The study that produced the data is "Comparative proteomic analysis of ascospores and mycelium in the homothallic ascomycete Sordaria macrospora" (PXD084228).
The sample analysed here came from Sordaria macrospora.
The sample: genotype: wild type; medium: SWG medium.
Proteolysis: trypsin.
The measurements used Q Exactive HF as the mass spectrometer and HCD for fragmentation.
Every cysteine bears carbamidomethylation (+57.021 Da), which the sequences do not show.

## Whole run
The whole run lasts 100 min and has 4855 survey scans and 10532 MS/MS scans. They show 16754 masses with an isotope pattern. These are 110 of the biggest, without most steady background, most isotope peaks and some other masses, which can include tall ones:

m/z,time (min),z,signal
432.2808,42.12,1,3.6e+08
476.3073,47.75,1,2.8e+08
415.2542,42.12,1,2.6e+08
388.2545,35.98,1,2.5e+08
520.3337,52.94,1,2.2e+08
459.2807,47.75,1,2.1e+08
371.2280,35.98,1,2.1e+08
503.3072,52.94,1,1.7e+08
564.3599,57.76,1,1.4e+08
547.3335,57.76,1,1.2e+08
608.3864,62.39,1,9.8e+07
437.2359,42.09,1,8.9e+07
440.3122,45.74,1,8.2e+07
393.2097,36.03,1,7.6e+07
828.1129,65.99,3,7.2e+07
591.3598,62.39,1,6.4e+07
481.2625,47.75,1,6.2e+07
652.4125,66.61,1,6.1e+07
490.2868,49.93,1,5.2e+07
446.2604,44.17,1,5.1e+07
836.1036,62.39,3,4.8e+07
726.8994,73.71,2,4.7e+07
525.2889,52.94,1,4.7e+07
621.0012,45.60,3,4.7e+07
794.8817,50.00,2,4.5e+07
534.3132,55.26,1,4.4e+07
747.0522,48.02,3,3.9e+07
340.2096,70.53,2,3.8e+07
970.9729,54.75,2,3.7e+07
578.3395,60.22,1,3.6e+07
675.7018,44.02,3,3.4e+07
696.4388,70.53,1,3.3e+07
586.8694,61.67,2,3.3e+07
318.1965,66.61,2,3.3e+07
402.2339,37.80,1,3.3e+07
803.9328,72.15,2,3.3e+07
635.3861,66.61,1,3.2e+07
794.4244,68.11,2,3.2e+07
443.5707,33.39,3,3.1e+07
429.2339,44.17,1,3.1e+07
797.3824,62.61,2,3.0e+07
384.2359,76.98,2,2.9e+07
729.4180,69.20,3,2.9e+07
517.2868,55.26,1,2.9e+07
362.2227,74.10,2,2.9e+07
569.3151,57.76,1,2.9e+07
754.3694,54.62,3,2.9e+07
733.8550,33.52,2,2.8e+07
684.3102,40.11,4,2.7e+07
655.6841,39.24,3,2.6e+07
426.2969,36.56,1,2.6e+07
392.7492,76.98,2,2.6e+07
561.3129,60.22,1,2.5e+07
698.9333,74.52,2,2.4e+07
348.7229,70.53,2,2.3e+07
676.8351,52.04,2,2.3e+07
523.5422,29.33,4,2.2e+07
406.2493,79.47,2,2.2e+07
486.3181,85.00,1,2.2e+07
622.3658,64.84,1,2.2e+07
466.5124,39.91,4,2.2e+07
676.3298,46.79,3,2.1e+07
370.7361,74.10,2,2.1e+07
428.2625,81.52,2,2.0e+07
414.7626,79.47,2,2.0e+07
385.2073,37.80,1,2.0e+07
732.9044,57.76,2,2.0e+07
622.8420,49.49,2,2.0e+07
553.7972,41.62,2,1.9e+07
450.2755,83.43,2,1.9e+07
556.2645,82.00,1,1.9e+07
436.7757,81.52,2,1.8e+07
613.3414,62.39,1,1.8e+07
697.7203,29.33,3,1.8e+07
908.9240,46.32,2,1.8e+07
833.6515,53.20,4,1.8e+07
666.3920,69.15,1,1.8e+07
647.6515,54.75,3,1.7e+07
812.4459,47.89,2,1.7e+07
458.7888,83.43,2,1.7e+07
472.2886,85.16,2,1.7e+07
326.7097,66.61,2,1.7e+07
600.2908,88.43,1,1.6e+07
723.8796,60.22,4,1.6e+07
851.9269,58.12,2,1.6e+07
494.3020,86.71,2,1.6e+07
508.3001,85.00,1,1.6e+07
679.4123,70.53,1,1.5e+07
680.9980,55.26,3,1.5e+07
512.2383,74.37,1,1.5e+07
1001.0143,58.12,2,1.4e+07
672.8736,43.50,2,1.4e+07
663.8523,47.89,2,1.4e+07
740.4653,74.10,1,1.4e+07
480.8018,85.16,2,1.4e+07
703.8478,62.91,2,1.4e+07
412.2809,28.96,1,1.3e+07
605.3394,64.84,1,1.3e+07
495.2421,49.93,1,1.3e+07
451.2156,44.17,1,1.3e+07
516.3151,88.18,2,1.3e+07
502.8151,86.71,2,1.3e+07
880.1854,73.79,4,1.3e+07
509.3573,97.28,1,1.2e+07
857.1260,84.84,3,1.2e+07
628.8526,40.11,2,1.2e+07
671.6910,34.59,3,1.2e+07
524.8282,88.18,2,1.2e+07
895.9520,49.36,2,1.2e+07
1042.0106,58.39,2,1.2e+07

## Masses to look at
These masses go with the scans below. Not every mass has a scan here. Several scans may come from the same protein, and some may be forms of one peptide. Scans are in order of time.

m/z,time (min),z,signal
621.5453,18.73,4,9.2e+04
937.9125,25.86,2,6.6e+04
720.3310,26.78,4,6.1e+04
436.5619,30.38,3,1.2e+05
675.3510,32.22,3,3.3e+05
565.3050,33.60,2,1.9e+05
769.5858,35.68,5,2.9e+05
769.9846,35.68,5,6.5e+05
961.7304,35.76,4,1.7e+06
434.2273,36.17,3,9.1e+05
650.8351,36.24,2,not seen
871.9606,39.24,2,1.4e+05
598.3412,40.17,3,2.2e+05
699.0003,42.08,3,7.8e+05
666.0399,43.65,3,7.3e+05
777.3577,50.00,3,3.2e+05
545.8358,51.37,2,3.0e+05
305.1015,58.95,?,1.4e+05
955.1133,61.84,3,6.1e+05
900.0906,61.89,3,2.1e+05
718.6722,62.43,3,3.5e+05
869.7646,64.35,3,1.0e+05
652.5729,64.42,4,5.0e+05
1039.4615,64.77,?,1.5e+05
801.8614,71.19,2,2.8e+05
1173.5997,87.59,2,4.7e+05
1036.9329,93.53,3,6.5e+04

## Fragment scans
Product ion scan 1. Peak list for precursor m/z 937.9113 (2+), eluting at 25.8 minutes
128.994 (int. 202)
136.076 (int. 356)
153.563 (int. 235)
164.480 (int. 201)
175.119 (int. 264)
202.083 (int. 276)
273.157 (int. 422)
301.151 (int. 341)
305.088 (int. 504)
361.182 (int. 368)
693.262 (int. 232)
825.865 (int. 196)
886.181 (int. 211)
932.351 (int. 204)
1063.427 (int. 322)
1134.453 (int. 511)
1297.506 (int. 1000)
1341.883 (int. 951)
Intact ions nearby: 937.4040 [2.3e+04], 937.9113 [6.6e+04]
Peptide: SGGVYLYANQQGCDGER selected as M+1 (confidence 0.99)
Annotation:
- 136.08: imm(Y)
- 175.12: y1
- 202.08: b3
- 273.16: a4
- 301.15: b4
- 361.18: y3
- 693.26: y6
- 932.35: y8-NH3
- 1063.43: y9
- 1134.45: y10
- 1297.51: y11

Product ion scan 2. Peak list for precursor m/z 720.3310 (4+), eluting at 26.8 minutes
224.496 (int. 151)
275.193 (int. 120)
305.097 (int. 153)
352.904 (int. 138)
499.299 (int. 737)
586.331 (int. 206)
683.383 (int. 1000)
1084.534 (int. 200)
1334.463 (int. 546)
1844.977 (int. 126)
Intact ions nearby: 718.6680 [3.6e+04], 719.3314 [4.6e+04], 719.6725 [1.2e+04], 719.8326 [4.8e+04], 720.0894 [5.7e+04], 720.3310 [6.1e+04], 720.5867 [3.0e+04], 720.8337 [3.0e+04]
Peptide: GAGTN(deam)ASSHLYDDDLM(ox)KADGSAPSPVQR selected as M+1 (confidence 0.45); or GAGTNASSHLYDDDLM(ox)KADGSAPSPVQR selected as M+2 (confidence 0.10); or something else (confidence 0.45)
Annotation (best match):
- 499.30: y4
- 586.33: y5
- 683.38: y6
- 1084.53: y11

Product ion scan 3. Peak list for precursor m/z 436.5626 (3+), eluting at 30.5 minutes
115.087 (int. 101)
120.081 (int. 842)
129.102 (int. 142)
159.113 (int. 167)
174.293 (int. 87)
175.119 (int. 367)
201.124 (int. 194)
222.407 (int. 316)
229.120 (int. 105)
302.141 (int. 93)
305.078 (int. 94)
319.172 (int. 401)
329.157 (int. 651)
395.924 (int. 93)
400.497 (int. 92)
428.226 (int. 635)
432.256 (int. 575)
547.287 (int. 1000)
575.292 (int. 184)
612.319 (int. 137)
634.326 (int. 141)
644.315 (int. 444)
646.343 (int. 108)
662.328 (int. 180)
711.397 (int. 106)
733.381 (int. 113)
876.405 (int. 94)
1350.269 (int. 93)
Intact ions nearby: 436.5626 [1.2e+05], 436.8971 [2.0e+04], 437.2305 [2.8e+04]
Peptide: RGDVFSVDISGR (confidence 0.99)
Annotation:
- 120.08: imm(F)
- 175.12: y1
- 201.12: int. IS
- 229.12: int. DI
- 302.14: y3-NH3
- 319.17: y3
- 329.16: b3
- 428.23: b4
- 432.26: y4
- 547.29: y5
- 575.29: b5
- 634.33: a6
- 644.32: b6-H2O
- 646.34: y6
- 662.33: b6
- 733.38: y7
- 876.41: b8

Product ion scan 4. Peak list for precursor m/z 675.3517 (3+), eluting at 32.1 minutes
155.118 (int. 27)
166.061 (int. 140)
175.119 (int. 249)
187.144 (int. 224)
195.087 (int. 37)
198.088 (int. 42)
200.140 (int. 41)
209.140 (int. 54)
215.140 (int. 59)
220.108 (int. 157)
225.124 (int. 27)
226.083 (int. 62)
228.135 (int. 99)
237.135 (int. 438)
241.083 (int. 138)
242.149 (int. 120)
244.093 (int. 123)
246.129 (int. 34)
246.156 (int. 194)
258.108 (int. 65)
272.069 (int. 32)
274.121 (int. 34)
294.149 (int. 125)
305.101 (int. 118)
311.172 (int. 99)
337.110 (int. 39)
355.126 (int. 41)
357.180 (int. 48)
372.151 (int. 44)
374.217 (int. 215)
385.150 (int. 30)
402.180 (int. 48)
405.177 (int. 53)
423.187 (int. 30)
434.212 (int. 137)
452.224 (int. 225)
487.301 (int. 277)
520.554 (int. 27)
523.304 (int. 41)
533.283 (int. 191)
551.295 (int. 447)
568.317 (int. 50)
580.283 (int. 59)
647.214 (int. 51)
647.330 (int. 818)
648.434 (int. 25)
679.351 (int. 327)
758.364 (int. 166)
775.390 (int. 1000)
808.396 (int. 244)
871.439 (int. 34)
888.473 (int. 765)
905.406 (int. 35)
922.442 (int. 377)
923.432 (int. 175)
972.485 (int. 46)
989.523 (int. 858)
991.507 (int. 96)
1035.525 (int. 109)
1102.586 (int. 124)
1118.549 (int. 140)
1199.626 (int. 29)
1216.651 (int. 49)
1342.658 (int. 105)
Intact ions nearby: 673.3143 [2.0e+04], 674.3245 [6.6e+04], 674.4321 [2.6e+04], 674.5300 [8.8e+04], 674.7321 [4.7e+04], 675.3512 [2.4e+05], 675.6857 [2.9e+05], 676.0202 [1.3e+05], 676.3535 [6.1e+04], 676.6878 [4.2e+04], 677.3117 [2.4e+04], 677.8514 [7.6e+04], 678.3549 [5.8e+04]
Peptide: VHGGTVQENLTLQCLQAR (confidence 0.99)
Annotation:
- 175.12: y1
- 187.14: int. LT-CO
- 195.09: int. HG
- 200.14: int. VQ-CO
- 209.14: a2
- 215.14: int. LT
- 226.08: int. EN-H2O
- 228.14: int. VQ
- 237.14: b2
- 242.15: int. LQ
- 244.09: int. EN
- 246.13: int. CL-CO
- 246.16: y2
- 258.11: int. QE
- 274.12: int. CL
- 357.18: int. VQE
- 372.15: int. QEN
- 374.22: y3
- 402.18: int. LQC
- 434.21: b5-H2O
- 452.22: b5
- 487.30: y4
- 533.28: b6-H2O
- 551.30: b6
- 647.33: y5
- 679.35: b7
- 758.36: y6-NH3
- 775.39: y6
- 808.40: b8
- 871.44: y7-NH3
- 888.47: y7
- 905.41: b9-NH3
- 922.44: b9
- 972.49: y8-NH3
- 989.52: y8
- 1035.53: b10
- 1118.55: b11-H2O
- 1199.63: y10-NH3
- 1216.65: y10

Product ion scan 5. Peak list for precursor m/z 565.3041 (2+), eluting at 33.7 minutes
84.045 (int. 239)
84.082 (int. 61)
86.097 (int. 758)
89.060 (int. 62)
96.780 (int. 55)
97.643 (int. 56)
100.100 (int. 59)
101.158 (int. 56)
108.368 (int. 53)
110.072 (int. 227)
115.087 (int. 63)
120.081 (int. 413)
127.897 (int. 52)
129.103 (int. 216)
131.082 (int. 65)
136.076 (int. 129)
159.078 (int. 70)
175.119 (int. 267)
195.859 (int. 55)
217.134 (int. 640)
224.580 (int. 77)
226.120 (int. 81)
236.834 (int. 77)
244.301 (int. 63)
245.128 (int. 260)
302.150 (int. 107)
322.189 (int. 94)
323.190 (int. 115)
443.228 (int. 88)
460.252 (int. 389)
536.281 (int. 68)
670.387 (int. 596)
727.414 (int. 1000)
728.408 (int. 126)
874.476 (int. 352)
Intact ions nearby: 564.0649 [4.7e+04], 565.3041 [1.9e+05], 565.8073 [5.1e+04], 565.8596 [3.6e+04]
Peptide: ASPFGPLPSTR (confidence 0.99)
Annotation:
- 86.10: imm(L/I)
- 120.08: imm(F)
- 131.08: a2
- 159.08: b2
- 175.12: y1
- 217.13: int. PF-CO
- 245.13: int. PF
- 302.15: int. PFG
- 443.23: y4-NH3
- 460.25: y4
- 670.39: y6
- 727.41: y7
- 874.48: y8

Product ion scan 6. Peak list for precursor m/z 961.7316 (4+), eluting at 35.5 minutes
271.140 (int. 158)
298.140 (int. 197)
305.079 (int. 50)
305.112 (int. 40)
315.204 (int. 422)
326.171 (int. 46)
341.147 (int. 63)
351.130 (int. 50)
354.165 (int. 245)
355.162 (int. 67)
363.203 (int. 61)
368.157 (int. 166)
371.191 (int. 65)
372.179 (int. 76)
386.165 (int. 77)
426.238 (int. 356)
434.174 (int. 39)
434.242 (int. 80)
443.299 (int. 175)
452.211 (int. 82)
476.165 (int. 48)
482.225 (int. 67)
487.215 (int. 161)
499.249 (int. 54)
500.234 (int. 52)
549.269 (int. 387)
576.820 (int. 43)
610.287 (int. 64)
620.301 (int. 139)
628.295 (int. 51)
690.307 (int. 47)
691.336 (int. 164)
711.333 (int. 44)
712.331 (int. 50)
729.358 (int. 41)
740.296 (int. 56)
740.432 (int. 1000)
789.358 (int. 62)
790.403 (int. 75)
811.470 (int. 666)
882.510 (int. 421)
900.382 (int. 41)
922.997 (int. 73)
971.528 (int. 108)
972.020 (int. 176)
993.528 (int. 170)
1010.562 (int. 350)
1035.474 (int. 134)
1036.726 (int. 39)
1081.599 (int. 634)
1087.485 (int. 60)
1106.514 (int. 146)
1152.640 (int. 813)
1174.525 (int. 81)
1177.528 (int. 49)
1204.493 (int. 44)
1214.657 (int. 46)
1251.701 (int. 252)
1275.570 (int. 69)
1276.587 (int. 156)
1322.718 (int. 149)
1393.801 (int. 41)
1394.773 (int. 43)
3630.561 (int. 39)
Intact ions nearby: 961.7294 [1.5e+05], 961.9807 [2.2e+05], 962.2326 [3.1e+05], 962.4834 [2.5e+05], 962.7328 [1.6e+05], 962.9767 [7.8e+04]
Peptide: EIEQQTSGDDTLVGDKDAPPPAADAAVAAQAAPAEKPAK (confidence 0.90)
Annotation:
- 271.14: int. AAQ
- 298.14: int. PAE
- 315.20: y3
- 354.17: b3-H2O
- 355.16: int. PAAD
- 363.20: int. APPP
- 368.16: int. EQQ-H2O
- 371.19: int. IEQ
- 372.18: b3
- 386.17: int. EQQ
- 426.24: int. PAEK
- 434.24: int. PPPAA
- 443.30: y4
- 452.21: int. PPAAD
- 482.23: b4-H2O
- 487.22: int. EQQT
- 499.25: int. IEQQ
- 500.23: b4
- 549.27: int. PPPAAD
- 576.82: y12 2+
- 610.29: b5-H2O
- 628.30: b5
- 711.33: b6-H2O
- 740.43: y7
- 811.47: y8
- 882.51: y9
- 923.00: y20 2+
- 971.53: y21 2+
- 993.53: y10-NH3
- 1010.56: y10
- 1081.60: y11
- 1152.64: y12
- 1204.49: b11
- 1251.70: y13
- 1393.80: y15

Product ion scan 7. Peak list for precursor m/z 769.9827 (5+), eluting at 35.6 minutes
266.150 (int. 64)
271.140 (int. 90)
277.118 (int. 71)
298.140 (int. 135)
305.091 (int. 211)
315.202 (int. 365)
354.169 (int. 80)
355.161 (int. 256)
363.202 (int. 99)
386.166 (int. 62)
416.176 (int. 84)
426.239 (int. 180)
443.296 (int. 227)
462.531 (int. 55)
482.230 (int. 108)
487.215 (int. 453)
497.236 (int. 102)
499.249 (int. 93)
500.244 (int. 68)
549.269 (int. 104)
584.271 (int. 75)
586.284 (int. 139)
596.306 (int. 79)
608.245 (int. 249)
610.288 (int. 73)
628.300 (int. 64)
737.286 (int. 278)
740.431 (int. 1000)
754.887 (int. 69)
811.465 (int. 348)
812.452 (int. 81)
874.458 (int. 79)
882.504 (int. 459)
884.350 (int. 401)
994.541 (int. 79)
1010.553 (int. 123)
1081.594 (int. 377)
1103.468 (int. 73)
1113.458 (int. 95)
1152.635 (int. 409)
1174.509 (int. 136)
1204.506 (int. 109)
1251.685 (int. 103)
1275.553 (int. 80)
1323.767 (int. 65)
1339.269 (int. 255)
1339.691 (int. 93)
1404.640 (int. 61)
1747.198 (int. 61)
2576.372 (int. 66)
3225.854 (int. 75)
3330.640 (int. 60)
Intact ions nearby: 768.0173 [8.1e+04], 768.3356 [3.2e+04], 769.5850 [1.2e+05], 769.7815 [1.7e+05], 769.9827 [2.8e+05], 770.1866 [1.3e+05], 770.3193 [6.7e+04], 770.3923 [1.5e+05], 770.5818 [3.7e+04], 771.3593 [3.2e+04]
Peptide: EIEQQTSGDDTLVGDKDAPPPAADAAVAAQAAPAEKPAK selected as M+2 (confidence 0.90)
Annotation:
- 266.15: int. APP
- 271.14: int. AAQ
- 298.14: int. PAE
- 315.20: y3
- 354.17: b3-H2O
- 355.16: int. PAAD
- 363.20: int. APPP
- 386.17: int. EQQ
- 416.18: int. GDKD
- 443.30: y4
- 482.23: b4-H2O
- 487.22: int. EQQT
- 497.24: int. PAADAA
- 499.25: int. IEQQ
- 500.24: b4
- 549.27: int. PPPAAD
- 610.29: b5-H2O
- 628.30: b5
- 740.43: y7
- 811.47: y8
- 874.46: y19 2+
- 882.50: y9
- 1010.55: y10
- 1081.59: y11
- 1103.47: b10
- 1152.64: y12
- 1204.51: b11
- 1251.69: y13

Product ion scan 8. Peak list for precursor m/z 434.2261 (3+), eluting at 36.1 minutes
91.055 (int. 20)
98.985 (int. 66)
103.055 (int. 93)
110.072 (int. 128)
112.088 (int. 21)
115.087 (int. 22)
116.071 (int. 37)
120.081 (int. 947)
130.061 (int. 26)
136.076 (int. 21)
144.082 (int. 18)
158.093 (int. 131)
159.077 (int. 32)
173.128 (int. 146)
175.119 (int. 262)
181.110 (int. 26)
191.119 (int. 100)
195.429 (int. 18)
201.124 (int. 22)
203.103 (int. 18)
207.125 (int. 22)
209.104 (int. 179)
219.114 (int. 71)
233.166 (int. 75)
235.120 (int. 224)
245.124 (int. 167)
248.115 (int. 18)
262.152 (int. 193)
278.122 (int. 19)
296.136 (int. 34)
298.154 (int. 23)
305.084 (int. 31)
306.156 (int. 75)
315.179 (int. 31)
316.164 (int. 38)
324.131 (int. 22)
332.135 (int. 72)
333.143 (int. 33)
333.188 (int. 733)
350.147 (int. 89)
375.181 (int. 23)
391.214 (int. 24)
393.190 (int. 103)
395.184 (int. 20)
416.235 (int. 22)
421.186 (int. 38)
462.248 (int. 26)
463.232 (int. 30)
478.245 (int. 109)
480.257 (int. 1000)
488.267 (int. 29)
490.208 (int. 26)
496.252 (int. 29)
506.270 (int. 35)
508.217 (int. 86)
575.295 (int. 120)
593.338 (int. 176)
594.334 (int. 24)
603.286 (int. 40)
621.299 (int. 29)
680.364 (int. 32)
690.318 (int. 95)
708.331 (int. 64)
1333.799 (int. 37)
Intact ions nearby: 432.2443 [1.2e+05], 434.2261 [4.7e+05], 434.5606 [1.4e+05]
Peptide: DPHASLSLFASR (confidence 0.99)
Annotation:
- 110.07: imm(H)
- 112.09: imm(R-NH3)
- 120.08: imm(F)
- 158.09: y1-NH3
- 159.08: int. AS
- 173.13: int. SL-CO
- 175.12: y1
- 181.11: int. HA-CO
- 191.12: int. FA-CO
- 201.12: int. SL
- 207.13: int. PH-CO
- 209.10: int. HA
- 219.11: int. FA
- 235.12: int. PH
- 245.12: y2-NH3
- 262.15: y2
- 296.14: int. HAS
- 306.16: int. PHA
- 315.18: y3-H2O
- 316.16: y3-NH3
- 332.14: b3-H2O
- 333.19: y3
- 350.15: b3
- 393.19: a4
- 421.19: b4
- 462.25: y4-H2O
- 463.23: y4-NH3
- 480.26: y4
- 490.21: b5-H2O
- 506.27: int. PHASL
- 508.22: b5
- 593.34: y5
- 603.29: b6-H2O
- 621.30: b6
- 680.36: y6
- 690.32: b7-H2O
- 708.33: b7

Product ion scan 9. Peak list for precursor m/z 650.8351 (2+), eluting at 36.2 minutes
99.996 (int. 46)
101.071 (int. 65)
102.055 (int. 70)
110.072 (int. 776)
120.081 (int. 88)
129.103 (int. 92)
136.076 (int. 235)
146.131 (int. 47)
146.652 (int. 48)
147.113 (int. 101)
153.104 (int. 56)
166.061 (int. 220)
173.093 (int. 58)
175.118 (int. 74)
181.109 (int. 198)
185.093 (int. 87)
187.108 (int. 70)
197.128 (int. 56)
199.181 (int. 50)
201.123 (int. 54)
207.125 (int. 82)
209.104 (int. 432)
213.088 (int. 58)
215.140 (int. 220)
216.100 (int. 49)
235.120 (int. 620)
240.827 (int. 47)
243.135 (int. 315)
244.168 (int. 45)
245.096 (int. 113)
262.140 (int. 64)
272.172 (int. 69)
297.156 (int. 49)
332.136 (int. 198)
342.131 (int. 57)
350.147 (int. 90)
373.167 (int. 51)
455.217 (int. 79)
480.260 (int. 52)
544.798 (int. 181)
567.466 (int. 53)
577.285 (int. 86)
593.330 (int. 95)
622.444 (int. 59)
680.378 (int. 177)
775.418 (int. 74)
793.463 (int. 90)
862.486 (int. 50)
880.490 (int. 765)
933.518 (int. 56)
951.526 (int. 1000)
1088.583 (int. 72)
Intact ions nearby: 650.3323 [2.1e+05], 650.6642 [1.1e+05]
The same neutral mass as scan 8, at another charge and at about the same time. The peaks in common include that scan's b3, y1, y4, y5 and y6.
Peptide: DPHASLSLFASR (confidence 0.99)
Annotation:
- 110.07: imm(H)
- 120.08: imm(F)
- 175.12: y1
- 181.11: int. HA-CO
- 185.09: a2
- 201.12: int. SL
- 207.13: int. PH-CO
- 209.10: int. HA
- 213.09: b2
- 235.12: int. PH
- 332.14: b3-H2O
- 350.15: b3
- 480.26: y4
- 544.80: y10 2+
- 593.33: y5
- 680.38: y6
- 793.46: y7
- 862.49: y8-H2O
- 880.49: y8
- 933.52: y9-H2O
- 951.53: y9
- 1088.58: y10

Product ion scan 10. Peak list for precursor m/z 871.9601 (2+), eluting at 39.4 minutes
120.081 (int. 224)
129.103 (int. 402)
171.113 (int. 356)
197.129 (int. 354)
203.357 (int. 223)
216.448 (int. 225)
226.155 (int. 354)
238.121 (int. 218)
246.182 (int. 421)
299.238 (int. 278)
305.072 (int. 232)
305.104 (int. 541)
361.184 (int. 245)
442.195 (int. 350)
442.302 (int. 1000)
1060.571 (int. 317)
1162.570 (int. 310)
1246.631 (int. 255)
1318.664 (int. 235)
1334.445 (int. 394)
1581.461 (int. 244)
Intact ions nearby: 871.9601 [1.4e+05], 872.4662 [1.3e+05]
Peptide: LGAPSAGEGGGASAAFPVVK (confidence 0.90)
Annotation:
- 120.08: imm(F)
- 129.10: y1-H2O
- 171.11: b2
- 246.18: y2
- 442.20: int. PSAGE
- 442.30: y4
- 1060.57: y12
- 1246.63: y14

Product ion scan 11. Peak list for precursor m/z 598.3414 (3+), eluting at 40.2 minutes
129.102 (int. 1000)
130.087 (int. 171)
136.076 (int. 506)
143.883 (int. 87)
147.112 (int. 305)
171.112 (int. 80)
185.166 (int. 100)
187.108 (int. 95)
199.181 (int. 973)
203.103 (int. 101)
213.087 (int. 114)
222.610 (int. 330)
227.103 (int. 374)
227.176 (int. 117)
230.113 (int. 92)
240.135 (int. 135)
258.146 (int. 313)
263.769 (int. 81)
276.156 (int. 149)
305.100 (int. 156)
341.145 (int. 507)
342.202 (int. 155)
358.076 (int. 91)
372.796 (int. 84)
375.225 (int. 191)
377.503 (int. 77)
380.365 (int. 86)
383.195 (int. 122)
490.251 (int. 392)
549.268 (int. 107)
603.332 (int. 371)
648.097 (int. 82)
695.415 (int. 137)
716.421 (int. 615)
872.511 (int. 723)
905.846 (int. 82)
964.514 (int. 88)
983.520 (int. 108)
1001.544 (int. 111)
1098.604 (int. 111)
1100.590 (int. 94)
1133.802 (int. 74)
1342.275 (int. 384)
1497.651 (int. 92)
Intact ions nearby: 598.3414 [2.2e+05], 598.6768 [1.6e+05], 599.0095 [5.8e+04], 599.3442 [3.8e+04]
Peptide: IIKPDQPEGVLIDVEK (confidence 0.99)
Annotation:
- 129.10: y1-H2O
- 130.09: y1-NH3
- 147.11: y1
- 199.18: a2
- 213.09: int. PD
- 227.10: int. PE
- 227.18: b2
- 258.15: y2-H2O
- 276.16: y2
- 341.15: int. PDQ
- 342.20: int. LID
- 375.23: y3
- 383.20: int. PEGV
- 490.25: y4
- 603.33: y5
- 695.42: b6
- 716.42: y6
- 872.51: y8
- 1001.54: y9
- 1098.60: y10

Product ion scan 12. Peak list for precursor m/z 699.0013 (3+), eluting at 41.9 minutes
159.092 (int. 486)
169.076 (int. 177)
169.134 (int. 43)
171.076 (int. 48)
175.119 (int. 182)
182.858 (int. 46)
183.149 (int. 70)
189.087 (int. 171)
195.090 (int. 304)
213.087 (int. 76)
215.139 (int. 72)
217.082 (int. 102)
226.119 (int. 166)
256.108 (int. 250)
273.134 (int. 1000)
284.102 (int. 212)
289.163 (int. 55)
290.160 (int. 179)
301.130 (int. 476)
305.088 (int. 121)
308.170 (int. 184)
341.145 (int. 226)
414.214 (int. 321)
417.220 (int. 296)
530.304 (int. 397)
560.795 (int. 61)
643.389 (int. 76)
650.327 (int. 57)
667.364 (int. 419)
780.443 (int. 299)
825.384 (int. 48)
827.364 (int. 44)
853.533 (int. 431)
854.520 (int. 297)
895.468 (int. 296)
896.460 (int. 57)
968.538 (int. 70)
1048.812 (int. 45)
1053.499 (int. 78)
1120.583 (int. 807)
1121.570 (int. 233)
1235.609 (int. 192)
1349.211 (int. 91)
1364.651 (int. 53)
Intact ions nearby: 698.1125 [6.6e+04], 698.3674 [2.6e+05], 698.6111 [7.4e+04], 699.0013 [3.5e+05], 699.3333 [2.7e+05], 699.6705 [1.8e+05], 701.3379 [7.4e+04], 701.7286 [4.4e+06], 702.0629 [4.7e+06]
Peptide: NWLTSEEDPQDLHLQNR (confidence 0.99)
Annotation:
- 159.09: imm(W)
- 171.08: int. TS-H2O
- 175.12: y1
- 189.09: int. TS
- 213.09: int. DP
- 215.14: int. LT
- 217.08: int. SE
- 226.12: int. PQ
- 273.13: a2
- 284.10: b2-NH3
- 289.16: y2
- 301.13: b2
- 341.15: int. DPQ
- 414.21: b3
- 417.22: y3
- 530.30: y4
- 560.80: y9 2+
- 650.33: y5-NH3
- 667.36: y5
- 780.44: y6
- 895.47: y7
- 1120.58: y9
- 1235.61: y10
- 1364.65: y11

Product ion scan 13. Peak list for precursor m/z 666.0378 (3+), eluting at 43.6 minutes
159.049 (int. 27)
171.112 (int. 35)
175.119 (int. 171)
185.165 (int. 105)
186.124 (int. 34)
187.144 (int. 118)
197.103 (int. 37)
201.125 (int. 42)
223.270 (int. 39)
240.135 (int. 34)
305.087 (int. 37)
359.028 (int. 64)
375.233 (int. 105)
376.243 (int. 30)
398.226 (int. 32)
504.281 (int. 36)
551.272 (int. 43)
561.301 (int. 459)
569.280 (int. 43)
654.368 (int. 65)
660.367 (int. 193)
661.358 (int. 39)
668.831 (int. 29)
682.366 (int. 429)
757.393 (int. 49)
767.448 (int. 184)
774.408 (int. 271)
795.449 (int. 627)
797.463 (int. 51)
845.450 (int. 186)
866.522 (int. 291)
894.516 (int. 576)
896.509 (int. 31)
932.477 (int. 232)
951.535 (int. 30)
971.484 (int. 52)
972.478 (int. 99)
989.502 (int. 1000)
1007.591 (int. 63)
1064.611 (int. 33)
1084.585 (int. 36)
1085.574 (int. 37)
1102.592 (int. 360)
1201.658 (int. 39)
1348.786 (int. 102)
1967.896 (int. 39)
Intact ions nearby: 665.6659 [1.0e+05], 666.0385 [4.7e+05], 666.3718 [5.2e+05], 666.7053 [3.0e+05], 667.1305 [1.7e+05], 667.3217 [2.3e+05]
Peptide: GRPGGGSLLVLGSANVGESLR (confidence 0.99)
Annotation:
- 171.11: int. LG
- 175.12: y1
- 197.10: b2-NH3
- 201.13: int. SL
- 375.23: y3
- 398.23: b9 2+
- 504.28: y4
- 551.27: b7-H2O
- 561.30: y5
- 569.28: b7
- 654.37: a8
- 660.37: y6
- 682.37: b8
- 757.39: y7-NH3
- 767.45: a9
- 774.41: y7
- 795.45: b9
- 845.45: y8
- 866.52: a10
- 894.52: b10
- 932.48: y9
- 971.48: y10-H2O
- 972.48: y10-NH3
- 989.50: y10
- 1007.59: b11
- 1064.61: b12
- 1084.59: y11-H2O
- 1085.57: y11-NH3
- 1102.59: y11
- 1201.66: y12

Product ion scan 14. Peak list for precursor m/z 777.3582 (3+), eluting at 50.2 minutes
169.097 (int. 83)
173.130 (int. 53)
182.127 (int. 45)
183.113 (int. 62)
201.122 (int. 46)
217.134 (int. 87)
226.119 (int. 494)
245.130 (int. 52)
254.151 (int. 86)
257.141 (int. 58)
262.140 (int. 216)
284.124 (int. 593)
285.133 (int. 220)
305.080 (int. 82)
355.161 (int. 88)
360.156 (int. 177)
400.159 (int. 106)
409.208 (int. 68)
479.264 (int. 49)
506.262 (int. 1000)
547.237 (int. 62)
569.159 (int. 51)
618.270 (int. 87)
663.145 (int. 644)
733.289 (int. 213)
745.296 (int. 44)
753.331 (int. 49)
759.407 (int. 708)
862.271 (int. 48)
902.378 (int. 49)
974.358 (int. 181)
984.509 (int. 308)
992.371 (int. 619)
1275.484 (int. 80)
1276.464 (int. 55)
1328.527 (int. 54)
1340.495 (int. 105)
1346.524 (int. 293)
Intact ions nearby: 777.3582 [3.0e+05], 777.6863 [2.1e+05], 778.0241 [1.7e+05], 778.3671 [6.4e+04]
Peptide: HFDFADGSDPADAPQPGVPFDK (confidence 0.90)
Annotation:
- 169.10: int. PA
- 217.13: int. PF-CO
- 226.12: int. PQ
- 245.13: int. PF
- 254.15: int. PGV
- 257.14: a2
- 262.14: y2
- 284.12: int. DPA
- 285.13: b2
- 355.16: int. PADA
- 360.16: int. PFD
- 400.16: b3
- 409.21: y3
- 506.26: y4
- 547.24: b4
- 618.27: b5
- 733.29: b6
- 759.41: y7
- 974.36: b9-H2O
- 984.51: y9
- 992.37: b9
- 1275.48: b12
- 1328.53: b13-H2O
- 1346.52: b13

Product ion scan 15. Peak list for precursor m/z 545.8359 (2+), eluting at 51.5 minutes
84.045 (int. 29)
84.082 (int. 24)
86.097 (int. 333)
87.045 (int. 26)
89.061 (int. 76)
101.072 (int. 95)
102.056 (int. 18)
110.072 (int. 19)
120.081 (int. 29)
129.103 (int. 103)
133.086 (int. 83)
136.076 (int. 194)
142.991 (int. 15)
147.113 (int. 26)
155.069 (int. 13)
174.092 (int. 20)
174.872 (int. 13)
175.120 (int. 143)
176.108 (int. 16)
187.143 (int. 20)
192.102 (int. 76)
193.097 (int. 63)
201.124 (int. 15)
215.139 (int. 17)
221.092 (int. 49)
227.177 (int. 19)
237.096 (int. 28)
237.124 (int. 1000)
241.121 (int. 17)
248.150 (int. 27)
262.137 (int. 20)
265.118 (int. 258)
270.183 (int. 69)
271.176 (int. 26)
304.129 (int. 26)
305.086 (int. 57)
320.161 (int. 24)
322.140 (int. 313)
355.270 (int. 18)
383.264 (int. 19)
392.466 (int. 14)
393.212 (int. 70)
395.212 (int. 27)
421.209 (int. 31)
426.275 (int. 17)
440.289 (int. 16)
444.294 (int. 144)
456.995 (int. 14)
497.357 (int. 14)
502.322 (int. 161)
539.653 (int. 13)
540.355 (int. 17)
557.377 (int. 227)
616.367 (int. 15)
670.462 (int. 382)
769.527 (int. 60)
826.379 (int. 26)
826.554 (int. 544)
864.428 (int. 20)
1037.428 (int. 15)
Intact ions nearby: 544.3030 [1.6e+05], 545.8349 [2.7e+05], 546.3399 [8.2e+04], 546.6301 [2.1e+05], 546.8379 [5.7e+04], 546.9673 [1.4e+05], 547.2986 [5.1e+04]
Peptide: TYGVIIGVLR (confidence 0.99)
Annotation:
- 86.10: imm(L/I)
- 136.08: imm(Y)
- 175.12: y1
- 193.10: int. YG-CO
- 221.09: int. YG
- 227.18: int. II
- 237.12: a2
- 265.12: b2
- 270.18: int. GVI
- 271.18: y2-NH3
- 304.13: b3-H2O
- 320.16: int. YGV
- 322.14: b3
- 383.26: int. GVII
- 393.21: a4
- 421.21: b4
- 444.29: y4
- 540.36: y5-NH3
- 557.38: y5
- 670.46: y6
- 769.53: y7
- 826.55: y8

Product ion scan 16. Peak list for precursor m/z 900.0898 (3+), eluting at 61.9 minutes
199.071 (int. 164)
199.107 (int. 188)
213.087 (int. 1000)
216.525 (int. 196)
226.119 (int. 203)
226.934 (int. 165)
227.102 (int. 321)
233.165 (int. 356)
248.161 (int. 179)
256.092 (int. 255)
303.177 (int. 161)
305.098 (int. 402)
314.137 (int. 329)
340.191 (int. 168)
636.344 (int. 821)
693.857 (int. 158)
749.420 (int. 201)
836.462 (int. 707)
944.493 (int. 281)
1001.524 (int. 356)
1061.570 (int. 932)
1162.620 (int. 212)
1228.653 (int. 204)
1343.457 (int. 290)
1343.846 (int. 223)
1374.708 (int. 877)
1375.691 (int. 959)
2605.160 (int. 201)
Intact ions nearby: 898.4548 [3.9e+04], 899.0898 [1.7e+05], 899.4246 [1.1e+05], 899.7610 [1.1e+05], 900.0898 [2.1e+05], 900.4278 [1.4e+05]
Peptide: LFETDDN(deam)M(ox)PEIPDTPQSIYAVQR selected as M+2 (confidence 0.65); or LFETDDNM(ox)PEIPDTPQSIYAVQR selected as M+3 (confidence 0.25)
Annotation (best match):
- 199.11: int. TP
- 213.09: int. PD
- 226.12: int. PQ
- 227.10: int. PE
- 233.17: a2
- 303.18: y2
- 636.34: y5
- 836.46: y7
- 1061.57: y9
- 1162.62: y10
- 1374.71: y12

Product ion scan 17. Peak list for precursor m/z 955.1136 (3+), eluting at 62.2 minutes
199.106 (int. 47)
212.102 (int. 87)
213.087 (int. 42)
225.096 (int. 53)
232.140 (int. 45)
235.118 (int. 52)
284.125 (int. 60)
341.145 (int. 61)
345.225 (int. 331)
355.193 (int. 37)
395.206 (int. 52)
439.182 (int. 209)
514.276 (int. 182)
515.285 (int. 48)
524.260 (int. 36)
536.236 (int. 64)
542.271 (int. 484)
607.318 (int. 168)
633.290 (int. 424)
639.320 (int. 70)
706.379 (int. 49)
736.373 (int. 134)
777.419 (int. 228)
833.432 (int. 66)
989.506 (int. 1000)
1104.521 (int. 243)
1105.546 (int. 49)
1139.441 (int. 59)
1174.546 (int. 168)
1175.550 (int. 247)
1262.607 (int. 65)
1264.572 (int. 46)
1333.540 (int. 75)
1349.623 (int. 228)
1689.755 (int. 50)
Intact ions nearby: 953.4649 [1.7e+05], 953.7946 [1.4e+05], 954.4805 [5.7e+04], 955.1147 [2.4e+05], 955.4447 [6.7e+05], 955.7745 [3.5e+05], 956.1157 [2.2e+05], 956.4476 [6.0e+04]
Peptide: HSIGFPPPPEDPNESSADPDAVFDLGR (confidence 0.99)
Annotation:
- 212.10: int. PN
- 213.09: int. DP
- 225.10: b2
- 232.14: y2
- 284.13: int. ADP
- 341.15: int. PNE
- 345.23: y3
- 395.21: b4
- 439.18: int. PPED
- 514.28: a5
- 524.26: b5-H2O
- 542.27: b5
- 607.32: y5
- 639.32: b6
- 706.38: y6
- 736.37: b7
- 777.42: y7
- 833.43: b8
- 989.51: y9
- 1104.52: y10
- 1174.55: b11
- 1175.55: y11
- 1262.61: y12
- 1349.62: y13
- 1689.76: y16

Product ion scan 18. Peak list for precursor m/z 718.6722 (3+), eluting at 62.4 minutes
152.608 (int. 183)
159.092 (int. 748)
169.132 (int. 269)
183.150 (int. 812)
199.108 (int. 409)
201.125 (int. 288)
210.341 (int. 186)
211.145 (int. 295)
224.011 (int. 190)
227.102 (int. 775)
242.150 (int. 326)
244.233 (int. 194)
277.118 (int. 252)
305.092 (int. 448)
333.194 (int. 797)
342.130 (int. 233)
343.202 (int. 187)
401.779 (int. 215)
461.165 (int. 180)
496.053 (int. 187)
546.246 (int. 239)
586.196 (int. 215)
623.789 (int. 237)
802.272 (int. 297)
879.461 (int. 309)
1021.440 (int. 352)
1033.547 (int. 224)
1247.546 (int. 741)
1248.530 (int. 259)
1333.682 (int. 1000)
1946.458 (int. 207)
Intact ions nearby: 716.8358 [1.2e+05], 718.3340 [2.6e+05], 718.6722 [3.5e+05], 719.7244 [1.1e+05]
Peptide: IQTSFELSPEDEDTDIWK selected as M+1 (confidence 0.90)
Annotation:
- 159.09: imm(W)
- 242.15: b2
- 333.19: y2
- 342.13: int. PED
- 343.20: b3
- 586.20: int. PEDED
- 1021.44: y8
- 1247.55: y10

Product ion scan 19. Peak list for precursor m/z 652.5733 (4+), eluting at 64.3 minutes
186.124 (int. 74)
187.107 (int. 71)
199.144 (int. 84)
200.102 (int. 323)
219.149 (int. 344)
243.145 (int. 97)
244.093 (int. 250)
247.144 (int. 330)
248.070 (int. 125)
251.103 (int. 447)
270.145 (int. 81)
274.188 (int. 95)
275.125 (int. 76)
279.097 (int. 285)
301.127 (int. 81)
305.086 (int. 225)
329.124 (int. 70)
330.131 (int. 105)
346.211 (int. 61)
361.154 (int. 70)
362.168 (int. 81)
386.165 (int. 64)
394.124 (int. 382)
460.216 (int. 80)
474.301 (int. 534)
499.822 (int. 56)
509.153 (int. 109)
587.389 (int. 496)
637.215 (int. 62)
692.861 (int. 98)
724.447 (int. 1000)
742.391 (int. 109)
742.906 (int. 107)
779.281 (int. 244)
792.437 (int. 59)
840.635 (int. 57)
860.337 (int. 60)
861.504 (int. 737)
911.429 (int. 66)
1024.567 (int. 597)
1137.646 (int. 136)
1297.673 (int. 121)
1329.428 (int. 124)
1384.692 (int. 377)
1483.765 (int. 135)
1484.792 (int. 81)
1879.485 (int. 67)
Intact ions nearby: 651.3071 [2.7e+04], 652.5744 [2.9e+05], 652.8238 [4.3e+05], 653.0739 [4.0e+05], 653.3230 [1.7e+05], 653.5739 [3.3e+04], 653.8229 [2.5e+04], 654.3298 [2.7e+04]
Peptide: AAGADYDDVFVVSCLYHHISIVR (confidence 0.99)
Annotation:
- 187.11: int. VS
- 199.14: int. VV
- 200.10: b3
- 219.15: int. VF-CO
- 244.09: int. GAD
- 247.14: int. VF
- 248.07: int. SC
- 251.10: int. DY-CO
- 274.19: y2
- 275.13: int. HH
- 279.10: int. DY
- 301.13: int. YH
- 330.13: int. DDV
- 346.21: int. VFV
- 361.15: int. SCL
- 362.17: int. DVF
- 386.17: b5
- 394.12: int. DYD
- 474.30: y4
- 509.15: int. DYDD
- 587.39: y5
- 692.86: y11 2+
- 724.45: y6
- 742.39: y12 2+
- 779.28: b8
- 860.34: b9-H2O
- 861.50: y7
- 1024.57: y8
- 1137.65: y9
- 1297.67: y10
- 1384.69: y11
- 1483.77: y12

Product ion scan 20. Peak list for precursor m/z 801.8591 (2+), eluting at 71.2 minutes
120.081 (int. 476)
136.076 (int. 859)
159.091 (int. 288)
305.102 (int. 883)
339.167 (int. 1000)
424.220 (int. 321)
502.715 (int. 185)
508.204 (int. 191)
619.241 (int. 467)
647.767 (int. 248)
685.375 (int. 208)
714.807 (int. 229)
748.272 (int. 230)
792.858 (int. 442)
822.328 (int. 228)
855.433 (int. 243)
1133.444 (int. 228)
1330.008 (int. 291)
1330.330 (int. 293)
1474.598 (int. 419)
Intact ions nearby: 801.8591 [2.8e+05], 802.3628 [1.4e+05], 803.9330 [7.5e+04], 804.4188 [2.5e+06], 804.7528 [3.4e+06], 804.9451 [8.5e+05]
Peptide: no reliable match

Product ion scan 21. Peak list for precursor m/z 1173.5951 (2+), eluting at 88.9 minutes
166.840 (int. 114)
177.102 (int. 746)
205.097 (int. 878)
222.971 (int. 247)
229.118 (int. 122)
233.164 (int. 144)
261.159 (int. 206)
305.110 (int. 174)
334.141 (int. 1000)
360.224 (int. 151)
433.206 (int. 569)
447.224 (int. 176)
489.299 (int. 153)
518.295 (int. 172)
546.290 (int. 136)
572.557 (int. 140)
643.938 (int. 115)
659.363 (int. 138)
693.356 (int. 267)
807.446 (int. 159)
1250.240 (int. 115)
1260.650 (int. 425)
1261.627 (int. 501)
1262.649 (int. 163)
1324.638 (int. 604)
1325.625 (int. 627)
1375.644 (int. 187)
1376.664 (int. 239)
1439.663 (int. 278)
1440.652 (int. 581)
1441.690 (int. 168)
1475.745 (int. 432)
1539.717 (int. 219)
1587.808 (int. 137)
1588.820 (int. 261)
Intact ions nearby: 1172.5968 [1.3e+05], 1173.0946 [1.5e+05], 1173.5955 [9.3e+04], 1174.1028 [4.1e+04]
Peptide: not identified

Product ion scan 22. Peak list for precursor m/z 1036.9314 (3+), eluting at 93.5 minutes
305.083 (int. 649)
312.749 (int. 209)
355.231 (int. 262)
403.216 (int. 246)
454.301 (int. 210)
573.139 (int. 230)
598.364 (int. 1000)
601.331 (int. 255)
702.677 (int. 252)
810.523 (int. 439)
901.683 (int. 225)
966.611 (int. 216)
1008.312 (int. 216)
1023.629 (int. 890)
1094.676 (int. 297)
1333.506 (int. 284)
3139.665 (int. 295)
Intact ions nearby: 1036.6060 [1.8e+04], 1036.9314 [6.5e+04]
Peptide: VGLLAPNTPAFLESVYGIVAAGGVIVPVNIR selected as M+2 (confidence 0.55); or something else (confidence 0.45)
Annotation:
- 355.23: int. GLLA
- 454.30: b5
- 598.36: y5
- 810.52: y7
- 966.61: y9
- 1023.63: y10
- 1094.68: y11

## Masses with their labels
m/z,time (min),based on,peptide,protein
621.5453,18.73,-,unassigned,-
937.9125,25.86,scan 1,SGGVYLYANQQGCDGER selected as M+1,Glutamine-dependent NAD(+) synthetase (A0A8S8ZMQ6)
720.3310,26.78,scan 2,GAGTN(deam)ASSHLYDDDLM(ox)KADGSAPSPVQR selected as M+1 (only a guess),"Uncharacterized protein (A0A8S9A0I2), if the peptide is right"
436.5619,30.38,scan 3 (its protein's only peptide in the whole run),RGDVFSVDISGR,Probable dipeptidyl-aminopeptidase B (A0A8S8ZUQ2) (rests on one peptide)
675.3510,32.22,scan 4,VHGGTVQENLTLQCLQAR,Glutamine-dependent NAD(+) synthetase (A0A8S8ZMQ6)
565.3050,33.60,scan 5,ASPFGPLPSTR,Uncharacterized protein (A0A8S8ZPF2)
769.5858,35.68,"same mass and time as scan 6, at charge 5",EIEQQTSGDDTLVGDKDAPPPAADAAVAAQAAPAEKPAK,Uncharacterized protein (A0A8S8ZPF2)
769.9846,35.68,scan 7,EIEQQTSGDDTLVGDKDAPPPAADAAVAAQAAPAEKPAK selected as M+2,Uncharacterized protein (A0A8S8ZPF2)
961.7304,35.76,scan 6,EIEQQTSGDDTLVGDKDAPPPAADAAVAAQAAPAEKPAK,Uncharacterized protein (A0A8S8ZPF2)
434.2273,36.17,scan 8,DPHASLSLFASR,Uncharacterized protein (A0A8S9A0I2)
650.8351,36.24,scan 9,DPHASLSLFASR,Uncharacterized protein (A0A8S9A0I2)
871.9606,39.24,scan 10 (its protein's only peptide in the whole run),LGAPSAGEGGGASAAFPVVK,Conserved oligomeric Golgi complex subunit 3 (A0A8S9A035) (rests on one peptide)
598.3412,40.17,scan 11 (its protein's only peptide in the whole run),IIKPDQPEGVLIDVEK,Rhodanese domain-containing protein (A0A8S8ZIZ9) (rests on one peptide)
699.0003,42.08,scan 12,NWLTSEEDPQDLHLQNR,Uncharacterized protein (A0A8S9A0I2)
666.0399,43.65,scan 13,GRPGGGSLLVLGSANVGESLR,Glutamine-dependent NAD(+) synthetase (A0A8S8ZMQ6)
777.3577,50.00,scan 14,HFDFADGSDPADAPQPGVPFDK,Uncharacterized protein (A0A8S9A0I2)
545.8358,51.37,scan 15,TYGVIIGVLR,Protein phosphatase PP2A regulatory subunit A (A0A8S8ZHQ9)
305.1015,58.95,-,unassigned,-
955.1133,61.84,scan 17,HSIGFPPPPEDPNESSADPDAVFDLGR,Uncharacterized protein (A0A8S8ZPF2)
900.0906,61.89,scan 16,LFETDDN(deam)M(ox)PEIPDTPQSIYAVQR selected as M+2 (uncertain),Uncharacterized protein (A0A8S9A0I2)
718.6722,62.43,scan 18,IQTSFELSPEDEDTDIWK selected as M+1,Glutamine-dependent NAD(+) synthetase (A0A8S8ZMQ6)
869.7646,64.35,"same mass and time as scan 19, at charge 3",AAGADYDDVFVVSCLYHHISIVR,Uncharacterized protein (A0A8S8ZPF2)
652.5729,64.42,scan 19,AAGADYDDVFVVSCLYHHISIVR,Uncharacterized protein (A0A8S8ZPF2)
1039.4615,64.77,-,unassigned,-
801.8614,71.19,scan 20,unassigned,-
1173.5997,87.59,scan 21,unassigned,-
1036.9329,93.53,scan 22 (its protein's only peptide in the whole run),VGLLAPNTPAFLESVYGIVAAGGVIVPVNIR selected as M+2 (uncertain),"Rhodanese domain-containing protein (A0A8S8ZIZ9), if the peptide is right (rests on one peptide)"

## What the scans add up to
- Scans 1, 4, 13 and 18: 4 peptides of Glutamine-dependent NAD(+) synthetase (SMACR_08354, A0A8S8ZMQ6). These scans cover residues 224-240, 302-319, 477-494 and 512-532 of its 730 residues.
- Scans 5, 6, 7, 17 and 19: 4 peptides of Uncharacterized protein (SMACR_08289, A0A8S8ZPF2). These scans cover residues 299-325, 370-408, 419-429 and 482-504 of its 630 residues.
- Scans 8, 9, 12, 14 and 16: 4 peptides of Uncharacterized protein (SMACR_04858, A0A8S9A0I2). These scans cover residues 183-194, 260-282, 293-314 and 621-637 of its 653 residues. Scan 2 may belong here too.